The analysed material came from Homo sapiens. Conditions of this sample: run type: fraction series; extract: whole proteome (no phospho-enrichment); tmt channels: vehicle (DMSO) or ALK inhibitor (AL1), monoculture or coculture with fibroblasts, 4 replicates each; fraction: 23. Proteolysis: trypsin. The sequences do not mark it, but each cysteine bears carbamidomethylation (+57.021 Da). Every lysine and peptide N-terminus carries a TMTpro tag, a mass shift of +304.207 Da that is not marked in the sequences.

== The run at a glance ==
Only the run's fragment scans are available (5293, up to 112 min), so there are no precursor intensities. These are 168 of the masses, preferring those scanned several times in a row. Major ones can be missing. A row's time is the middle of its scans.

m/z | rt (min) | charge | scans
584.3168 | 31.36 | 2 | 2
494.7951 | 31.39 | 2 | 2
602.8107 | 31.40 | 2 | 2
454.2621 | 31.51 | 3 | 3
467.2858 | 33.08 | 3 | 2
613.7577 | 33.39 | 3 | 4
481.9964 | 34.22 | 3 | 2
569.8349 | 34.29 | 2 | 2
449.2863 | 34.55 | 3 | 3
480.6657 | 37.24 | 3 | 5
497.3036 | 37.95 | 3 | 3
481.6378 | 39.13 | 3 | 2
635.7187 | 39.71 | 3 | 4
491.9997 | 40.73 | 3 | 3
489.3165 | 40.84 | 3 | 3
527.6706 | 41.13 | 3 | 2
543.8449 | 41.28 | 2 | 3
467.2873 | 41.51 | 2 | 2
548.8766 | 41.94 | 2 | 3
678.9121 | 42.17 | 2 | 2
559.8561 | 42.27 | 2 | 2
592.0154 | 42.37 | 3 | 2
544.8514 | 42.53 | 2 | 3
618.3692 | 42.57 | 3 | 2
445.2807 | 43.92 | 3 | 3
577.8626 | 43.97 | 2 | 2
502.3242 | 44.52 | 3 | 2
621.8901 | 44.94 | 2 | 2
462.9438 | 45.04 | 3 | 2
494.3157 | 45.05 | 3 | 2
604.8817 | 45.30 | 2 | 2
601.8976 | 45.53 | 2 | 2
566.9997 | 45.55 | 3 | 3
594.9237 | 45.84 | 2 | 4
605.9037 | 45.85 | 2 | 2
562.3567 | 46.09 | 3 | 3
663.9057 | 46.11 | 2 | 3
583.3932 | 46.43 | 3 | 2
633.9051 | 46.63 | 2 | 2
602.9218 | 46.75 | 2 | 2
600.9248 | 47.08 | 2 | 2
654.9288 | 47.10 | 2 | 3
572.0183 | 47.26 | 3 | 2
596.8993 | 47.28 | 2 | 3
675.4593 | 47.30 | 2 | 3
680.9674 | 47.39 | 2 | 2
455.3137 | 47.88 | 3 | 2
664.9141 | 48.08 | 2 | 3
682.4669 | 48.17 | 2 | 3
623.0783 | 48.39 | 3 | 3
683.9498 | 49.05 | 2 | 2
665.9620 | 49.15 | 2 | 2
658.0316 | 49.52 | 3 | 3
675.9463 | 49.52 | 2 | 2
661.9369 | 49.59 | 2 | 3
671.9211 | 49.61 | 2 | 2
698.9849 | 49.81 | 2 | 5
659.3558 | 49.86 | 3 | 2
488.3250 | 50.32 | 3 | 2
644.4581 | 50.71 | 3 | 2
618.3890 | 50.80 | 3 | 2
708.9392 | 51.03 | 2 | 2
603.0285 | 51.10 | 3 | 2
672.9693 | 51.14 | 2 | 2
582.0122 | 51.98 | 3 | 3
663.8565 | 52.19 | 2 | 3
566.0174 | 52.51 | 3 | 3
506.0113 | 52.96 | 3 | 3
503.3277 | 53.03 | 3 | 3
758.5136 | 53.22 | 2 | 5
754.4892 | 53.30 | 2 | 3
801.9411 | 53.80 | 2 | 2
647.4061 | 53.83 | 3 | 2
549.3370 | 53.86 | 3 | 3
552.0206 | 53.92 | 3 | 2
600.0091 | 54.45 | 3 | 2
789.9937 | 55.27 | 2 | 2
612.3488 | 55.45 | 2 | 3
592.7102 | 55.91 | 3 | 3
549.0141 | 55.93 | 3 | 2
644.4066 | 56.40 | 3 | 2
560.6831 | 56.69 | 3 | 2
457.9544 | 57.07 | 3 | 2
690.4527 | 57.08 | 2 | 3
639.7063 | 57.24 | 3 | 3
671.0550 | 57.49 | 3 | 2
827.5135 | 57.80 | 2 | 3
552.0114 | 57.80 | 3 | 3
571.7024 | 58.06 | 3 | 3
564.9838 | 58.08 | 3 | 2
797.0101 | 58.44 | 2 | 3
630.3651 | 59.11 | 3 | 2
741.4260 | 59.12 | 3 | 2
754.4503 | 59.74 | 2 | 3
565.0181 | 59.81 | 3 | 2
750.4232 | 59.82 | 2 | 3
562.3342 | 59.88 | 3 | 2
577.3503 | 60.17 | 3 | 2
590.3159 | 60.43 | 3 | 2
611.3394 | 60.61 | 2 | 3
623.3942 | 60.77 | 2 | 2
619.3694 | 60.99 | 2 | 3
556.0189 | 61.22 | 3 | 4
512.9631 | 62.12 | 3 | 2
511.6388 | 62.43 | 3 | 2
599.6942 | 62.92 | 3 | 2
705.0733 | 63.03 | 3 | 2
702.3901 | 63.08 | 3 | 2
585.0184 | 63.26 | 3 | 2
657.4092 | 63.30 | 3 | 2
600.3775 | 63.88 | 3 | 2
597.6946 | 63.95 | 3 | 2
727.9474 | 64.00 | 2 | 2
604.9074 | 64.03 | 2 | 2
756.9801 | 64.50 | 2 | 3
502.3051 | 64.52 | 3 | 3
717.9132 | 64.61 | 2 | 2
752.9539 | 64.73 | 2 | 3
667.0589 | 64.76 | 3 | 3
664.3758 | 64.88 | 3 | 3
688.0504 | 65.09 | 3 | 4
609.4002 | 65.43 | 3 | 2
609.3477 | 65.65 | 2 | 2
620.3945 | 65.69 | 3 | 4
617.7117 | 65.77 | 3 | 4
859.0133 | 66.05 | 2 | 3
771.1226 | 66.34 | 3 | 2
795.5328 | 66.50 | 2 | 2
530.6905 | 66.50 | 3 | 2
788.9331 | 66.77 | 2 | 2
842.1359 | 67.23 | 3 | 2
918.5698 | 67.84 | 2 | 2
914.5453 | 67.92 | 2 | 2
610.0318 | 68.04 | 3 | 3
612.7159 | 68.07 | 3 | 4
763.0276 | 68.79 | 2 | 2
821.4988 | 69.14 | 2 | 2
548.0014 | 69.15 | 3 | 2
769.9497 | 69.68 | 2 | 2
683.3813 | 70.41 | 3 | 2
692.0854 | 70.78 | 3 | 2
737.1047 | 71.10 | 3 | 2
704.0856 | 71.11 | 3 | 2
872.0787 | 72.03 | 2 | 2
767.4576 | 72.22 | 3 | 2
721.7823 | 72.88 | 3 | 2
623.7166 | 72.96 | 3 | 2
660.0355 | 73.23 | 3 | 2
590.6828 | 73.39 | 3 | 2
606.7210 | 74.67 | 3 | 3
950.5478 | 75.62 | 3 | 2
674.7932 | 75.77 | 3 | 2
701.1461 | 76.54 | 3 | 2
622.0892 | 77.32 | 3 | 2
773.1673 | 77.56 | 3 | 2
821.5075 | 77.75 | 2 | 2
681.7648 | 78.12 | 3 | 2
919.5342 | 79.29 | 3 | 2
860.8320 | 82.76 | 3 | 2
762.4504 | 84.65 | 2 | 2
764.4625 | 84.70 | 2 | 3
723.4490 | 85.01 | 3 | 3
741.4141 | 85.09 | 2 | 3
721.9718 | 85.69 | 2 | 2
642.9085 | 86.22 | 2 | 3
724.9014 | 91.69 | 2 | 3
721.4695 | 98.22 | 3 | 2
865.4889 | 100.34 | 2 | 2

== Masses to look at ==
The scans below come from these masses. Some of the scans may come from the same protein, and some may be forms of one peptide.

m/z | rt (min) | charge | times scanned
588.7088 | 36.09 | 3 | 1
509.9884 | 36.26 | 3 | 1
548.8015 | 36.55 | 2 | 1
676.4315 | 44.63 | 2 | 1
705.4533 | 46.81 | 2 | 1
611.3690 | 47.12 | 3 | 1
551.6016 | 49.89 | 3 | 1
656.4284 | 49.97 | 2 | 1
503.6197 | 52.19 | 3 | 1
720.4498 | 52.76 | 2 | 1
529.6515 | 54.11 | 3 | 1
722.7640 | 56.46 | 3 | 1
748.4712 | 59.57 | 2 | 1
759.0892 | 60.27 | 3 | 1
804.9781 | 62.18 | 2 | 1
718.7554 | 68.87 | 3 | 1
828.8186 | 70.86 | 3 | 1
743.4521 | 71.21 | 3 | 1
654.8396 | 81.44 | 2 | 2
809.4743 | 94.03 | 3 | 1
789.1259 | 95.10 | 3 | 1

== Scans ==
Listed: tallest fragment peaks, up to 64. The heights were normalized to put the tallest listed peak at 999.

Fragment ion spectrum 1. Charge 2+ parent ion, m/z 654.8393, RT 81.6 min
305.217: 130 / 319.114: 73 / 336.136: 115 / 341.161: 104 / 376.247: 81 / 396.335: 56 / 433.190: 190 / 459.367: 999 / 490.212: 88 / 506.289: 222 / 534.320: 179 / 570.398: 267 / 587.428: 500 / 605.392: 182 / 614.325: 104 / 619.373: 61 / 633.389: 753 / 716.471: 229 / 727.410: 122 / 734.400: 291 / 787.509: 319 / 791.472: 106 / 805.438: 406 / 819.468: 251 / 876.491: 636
Candidates:
1. ATGVWGPWM - 0.99
Peak identities: y2 336.136, y3 433.190, y4 490.212, b1 376.247, b3 534.320, b4 633.389, b5 819.468, b6 876.491, a4 605.392, a5 791.472, int WGP 341.161

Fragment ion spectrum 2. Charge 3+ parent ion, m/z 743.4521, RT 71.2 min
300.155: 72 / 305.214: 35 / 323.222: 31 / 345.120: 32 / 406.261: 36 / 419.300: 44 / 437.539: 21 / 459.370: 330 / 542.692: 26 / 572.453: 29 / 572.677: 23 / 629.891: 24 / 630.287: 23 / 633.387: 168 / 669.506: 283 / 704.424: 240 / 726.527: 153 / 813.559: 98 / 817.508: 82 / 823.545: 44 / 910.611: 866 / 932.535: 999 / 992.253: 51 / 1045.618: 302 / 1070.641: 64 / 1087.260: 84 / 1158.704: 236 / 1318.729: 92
Candidates: unassigned

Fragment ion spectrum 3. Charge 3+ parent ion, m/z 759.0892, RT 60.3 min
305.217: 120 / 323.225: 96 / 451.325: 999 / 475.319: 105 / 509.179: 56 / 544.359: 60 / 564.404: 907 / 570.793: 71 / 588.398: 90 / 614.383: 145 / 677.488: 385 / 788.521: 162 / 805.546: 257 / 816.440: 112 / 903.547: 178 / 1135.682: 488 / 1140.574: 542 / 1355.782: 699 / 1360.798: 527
Candidates:
1. YRNTWDCGLQILK - 0.90
Peak identities: y1 451.325, y2 564.404, y3 677.488, y4 805.546, y7 1135.682, b6 1140.574, b6^2 570.793, y4-NH3 788.521, intact tag 305.217

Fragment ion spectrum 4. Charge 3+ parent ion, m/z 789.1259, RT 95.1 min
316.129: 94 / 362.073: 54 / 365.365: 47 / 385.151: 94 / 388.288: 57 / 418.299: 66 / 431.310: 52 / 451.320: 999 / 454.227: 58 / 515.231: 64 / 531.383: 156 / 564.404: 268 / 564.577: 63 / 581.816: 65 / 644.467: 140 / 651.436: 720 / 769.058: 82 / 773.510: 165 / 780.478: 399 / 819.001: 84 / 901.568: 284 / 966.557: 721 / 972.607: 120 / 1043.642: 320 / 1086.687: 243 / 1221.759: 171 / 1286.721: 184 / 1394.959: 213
Candidates:
1. LLLEQAANEIWESIK - 0.99
Peak identities: y1 451.320, y2 564.404, y3 651.436, y4 780.478, y5 966.557, b1 418.299, b2 531.383, b3 644.467, b4 773.510, b5 901.568, b6 972.607, b7 1043.642, b9 1286.721, int WE 316.129

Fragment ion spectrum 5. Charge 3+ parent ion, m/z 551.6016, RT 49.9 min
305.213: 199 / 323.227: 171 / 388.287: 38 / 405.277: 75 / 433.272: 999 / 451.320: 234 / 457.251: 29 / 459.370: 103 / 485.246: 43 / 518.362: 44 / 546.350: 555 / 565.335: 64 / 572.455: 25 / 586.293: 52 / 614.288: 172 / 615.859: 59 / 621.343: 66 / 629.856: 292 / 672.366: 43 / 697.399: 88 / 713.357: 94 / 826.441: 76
Candidates: unidentified

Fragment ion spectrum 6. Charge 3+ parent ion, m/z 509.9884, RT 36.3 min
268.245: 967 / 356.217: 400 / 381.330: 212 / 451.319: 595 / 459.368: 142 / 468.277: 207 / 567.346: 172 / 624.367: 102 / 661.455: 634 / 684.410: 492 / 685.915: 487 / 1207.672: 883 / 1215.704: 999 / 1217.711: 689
Candidates:
1. YVGSRPIK - 0.99
Peak identities: y1 451.319, y3 661.455, b1 468.277, b2 567.346, b3 624.367

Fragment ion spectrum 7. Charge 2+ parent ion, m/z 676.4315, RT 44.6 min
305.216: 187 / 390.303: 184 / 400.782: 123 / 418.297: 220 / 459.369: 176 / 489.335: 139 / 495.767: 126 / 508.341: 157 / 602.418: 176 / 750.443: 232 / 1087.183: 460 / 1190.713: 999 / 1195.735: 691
Candidates:
1. LALNQGK - 0.55
Peak identities: y2 508.341, y4 750.443, b1 418.297, b2 489.335, b3 602.418, a1 390.303, intact tag 305.216

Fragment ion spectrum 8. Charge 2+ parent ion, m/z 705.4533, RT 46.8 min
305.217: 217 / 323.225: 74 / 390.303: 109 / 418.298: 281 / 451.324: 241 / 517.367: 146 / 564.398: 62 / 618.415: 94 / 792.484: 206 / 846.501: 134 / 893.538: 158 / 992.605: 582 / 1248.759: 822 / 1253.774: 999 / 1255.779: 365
Candidates:
1. IVTNNLK - 0.99
Peak identities: y1 451.324, y4 792.484, y5 893.538, y6 992.605, b1 418.298, b2 517.367, b3 618.415, b5 846.501, a1 390.303, intact tag 305.217

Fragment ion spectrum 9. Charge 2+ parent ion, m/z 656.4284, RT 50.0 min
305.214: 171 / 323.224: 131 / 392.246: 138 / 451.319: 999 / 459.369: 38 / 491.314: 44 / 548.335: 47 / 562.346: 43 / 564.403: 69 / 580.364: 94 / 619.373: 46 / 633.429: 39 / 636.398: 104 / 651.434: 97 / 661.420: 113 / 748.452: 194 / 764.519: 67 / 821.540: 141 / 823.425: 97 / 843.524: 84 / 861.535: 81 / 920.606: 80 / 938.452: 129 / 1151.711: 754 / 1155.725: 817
Candidates:
1. SVGLSIK - 0.99
Peak identities: y1 451.319, y2 564.403, y3 651.434, y4 764.519, y5 821.540, y6 920.606, b1 392.246, b2 491.314, b3 548.335, b4 661.420, b5 748.452, b6 861.535, y3-H2O 633.429, b6-H2O 843.524, intact tag 305.214

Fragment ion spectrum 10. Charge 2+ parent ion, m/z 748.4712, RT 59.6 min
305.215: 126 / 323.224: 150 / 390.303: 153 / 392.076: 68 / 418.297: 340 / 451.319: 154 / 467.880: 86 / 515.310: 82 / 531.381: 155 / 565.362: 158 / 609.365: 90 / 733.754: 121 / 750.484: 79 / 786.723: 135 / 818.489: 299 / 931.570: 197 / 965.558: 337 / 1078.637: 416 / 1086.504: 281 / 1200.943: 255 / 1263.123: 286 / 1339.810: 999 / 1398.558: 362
Candidates:
1. LITDALNK - 0.99
Peak identities: y1 451.319, y2 565.362, y6 965.558, y7 1078.637, b1 418.297, b2 531.381, b5 818.489, b6 931.570, a1 390.303, intact tag 305.215

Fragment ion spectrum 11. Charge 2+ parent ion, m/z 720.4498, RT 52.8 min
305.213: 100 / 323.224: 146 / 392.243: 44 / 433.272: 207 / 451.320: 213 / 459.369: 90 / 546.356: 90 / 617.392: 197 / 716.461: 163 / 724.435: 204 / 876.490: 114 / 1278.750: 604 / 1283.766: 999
Candidates:
1. QLAVCLK - 0.99
Peak identities: y1 451.320, y3 724.435, b1 433.272, b2 546.356, b3 617.392, b4 716.461, b5 876.490, intact tag 305.213

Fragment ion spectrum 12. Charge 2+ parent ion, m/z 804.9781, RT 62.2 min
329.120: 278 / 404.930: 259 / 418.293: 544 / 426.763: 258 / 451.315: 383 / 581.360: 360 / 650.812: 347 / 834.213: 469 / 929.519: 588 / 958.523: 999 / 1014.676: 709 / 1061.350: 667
Candidates:
1. LYVYDLSK - 0.98
Peak identities: y1 451.315, y5 929.519, b1 418.293, b2 581.360, b5 958.523

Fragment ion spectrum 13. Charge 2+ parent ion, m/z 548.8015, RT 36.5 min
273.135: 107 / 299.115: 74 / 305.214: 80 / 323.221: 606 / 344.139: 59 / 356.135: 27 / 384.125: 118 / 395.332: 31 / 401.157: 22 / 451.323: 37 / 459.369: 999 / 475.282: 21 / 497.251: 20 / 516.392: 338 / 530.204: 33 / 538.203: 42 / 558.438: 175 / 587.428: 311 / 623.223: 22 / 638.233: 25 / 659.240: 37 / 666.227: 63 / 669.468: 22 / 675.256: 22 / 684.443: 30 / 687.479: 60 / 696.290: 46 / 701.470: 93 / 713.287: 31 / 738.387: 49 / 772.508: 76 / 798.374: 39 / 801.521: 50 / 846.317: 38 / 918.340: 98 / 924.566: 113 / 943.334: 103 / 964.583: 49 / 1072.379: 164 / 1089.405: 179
Candidates: no reliable match

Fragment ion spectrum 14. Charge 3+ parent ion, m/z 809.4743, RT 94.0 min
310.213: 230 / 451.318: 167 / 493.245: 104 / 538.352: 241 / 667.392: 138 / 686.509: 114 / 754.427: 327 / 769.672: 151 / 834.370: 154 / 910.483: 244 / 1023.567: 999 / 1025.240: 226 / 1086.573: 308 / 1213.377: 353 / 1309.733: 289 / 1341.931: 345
Candidates:
1. DEFTIIPVLVGALSESK - 0.90
Peak identities: y1 451.318, y2 538.352, y3 667.392, y4 754.427, b5 910.483, b6 1023.567, int IPV 310.213

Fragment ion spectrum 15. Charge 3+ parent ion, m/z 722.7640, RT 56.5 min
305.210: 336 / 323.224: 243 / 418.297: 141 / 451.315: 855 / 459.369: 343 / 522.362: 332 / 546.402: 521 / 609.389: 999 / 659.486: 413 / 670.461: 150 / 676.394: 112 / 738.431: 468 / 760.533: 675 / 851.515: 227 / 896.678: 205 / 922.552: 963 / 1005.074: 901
Candidates:
1. LLRLGNSADALESAK - 0.99
Peak identities: y1 451.315, y2 522.362, y3 609.389, y4 738.431, y5 851.515, y6 922.552, b1 418.297, b3-NH3 670.461, a3 659.486

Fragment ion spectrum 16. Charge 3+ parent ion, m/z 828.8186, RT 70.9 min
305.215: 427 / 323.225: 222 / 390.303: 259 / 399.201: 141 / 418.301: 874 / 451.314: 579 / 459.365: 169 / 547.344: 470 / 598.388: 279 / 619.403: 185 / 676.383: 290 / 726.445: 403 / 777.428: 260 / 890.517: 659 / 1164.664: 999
Candidates:
1. LEETLPVIRSVSEQFK via the M+1 peak - 0.99
Peak identities: y1 451.314, y2 598.388, y3 726.445, b1 418.301, b2 547.344, b3 676.383, b4 777.428, b5 890.517, a1 390.303, intact tag 305.215

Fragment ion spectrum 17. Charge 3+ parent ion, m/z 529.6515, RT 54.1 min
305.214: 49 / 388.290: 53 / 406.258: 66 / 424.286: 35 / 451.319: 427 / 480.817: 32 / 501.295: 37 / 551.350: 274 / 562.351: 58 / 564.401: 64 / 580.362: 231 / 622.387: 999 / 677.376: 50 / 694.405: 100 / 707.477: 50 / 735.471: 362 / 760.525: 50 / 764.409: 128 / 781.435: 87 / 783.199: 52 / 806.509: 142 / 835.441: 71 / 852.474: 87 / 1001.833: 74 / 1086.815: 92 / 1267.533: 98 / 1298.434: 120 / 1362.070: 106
Candidates:
1. FVALASNEK - 0.99
Peak identities: y1 451.319, y2 580.362, y3 694.405, y4 781.435, y5 852.474, b2 551.350, b3 622.387, b4 735.471, b5 806.509, y2-H2O 562.351, y3-NH3 677.376, y4-NH3 764.409, y5-NH3 835.441, a1 424.286, a4 707.477, intact tag 305.214

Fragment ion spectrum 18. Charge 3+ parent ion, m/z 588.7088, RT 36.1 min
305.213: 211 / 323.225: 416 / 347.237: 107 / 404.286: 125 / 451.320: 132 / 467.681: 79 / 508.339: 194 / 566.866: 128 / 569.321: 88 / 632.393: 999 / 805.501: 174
Candidates:
1. VLDRRVVNGK - 0.90
Peak identities: y1 451.320, y2 508.339, y7^2 566.866, b1 404.286, b3 632.393, intact tag 305.213

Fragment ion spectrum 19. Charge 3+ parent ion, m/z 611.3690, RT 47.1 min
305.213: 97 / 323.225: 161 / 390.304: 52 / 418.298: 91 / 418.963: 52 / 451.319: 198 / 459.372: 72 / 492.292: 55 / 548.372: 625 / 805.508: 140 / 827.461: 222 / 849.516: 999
Candidates:
1. KMDPGFPK - 0.90
Peak identities: y1 451.319, y2 548.372, y5 849.516, b3^2 492.292, intact tag 305.213

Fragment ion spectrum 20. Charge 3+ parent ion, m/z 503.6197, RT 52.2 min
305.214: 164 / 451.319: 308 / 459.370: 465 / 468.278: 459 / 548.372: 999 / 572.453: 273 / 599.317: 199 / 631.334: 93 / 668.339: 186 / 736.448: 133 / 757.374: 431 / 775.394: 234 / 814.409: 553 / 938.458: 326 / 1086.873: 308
Candidates:
1. YMSQFPK - 0.99
Peak identities: y1 451.319, y2 548.372, b1 468.278, b2 599.317, b4 814.409, b3-H2O 668.339, intact tag 305.214

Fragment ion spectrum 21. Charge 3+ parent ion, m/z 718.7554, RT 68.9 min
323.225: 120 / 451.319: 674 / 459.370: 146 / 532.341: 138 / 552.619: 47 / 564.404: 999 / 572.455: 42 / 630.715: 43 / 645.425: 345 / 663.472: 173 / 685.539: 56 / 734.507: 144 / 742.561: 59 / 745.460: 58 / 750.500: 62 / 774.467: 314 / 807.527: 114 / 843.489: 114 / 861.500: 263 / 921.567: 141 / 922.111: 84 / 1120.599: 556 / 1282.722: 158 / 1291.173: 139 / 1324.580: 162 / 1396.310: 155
Candidates:
1. NLIESMQINGSVLK - 0.99
Peak identities: y1 451.319, y2 564.404, y3 663.472, y4 750.500, y5 807.527, y6 921.567, b2 532.341, b3 645.425, b4 774.467, b5 861.500, b7 1120.599, b5-H2O 843.489

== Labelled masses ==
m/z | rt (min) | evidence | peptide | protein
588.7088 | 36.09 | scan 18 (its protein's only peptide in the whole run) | VLDRRVVNGK | CBX3 (rests on one peptide)
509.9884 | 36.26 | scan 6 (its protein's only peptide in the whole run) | YVGSRPIK | RBM42 (rests on one peptide)
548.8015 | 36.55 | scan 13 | unlabelled | -
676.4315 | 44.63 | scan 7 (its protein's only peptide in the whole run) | LALNQGK (uncertain) | MED4, if the peptide is right (rests on one peptide)
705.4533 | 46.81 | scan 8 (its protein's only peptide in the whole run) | IVTNNLK | TPM2 (rests on one peptide)
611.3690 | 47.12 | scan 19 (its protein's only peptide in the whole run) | KMDPGFPK | MMP2 (rests on one peptide)
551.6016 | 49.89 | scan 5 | unlabelled | -
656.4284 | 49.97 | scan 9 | SVGLSIK | C1GALT1C1
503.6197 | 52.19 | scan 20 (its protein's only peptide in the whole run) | YMSQFPK | GALNT5 (rests on one peptide)
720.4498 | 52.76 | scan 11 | QLAVCLK | C1GALT1C1
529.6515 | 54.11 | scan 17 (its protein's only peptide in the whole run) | FVALASNEK | DFFA (rests on one peptide)
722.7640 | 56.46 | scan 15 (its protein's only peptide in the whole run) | LLRLGNSADALESAK | PEX11B (rests on one peptide)
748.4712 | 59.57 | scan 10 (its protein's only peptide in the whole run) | LITDALNK | PRKG2 (rests on one peptide)
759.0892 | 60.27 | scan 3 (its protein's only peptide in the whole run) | YRNTWDCGLQILK | SLC25A1 (rests on one peptide)
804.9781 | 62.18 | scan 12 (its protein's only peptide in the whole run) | LYVYDLSK | DESI1 (rests on one peptide)
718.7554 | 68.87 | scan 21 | NLIESMQINGSVLK | GART
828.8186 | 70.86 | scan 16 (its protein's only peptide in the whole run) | LEETLPVIRSVSEQFK via the M+1 peak | GET3 (rests on one peptide)
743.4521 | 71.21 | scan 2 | unlabelled | -
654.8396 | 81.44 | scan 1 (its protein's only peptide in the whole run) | ATGVWGPWM | ARSB (rests on one peptide)
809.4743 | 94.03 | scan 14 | DEFTIIPVLVGALSESK | MEMO1
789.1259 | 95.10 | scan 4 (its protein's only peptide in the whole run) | LLLEQAANEIWESIK | ATG7 (rests on one peptide)

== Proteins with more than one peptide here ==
- Scans 9 and 11: 2 peptides of C1GALT1-specific chaperone 1 (C1GALT1C1, Q96EU7). These scans cover residues 222-228 and 250-256 of its 318 residues.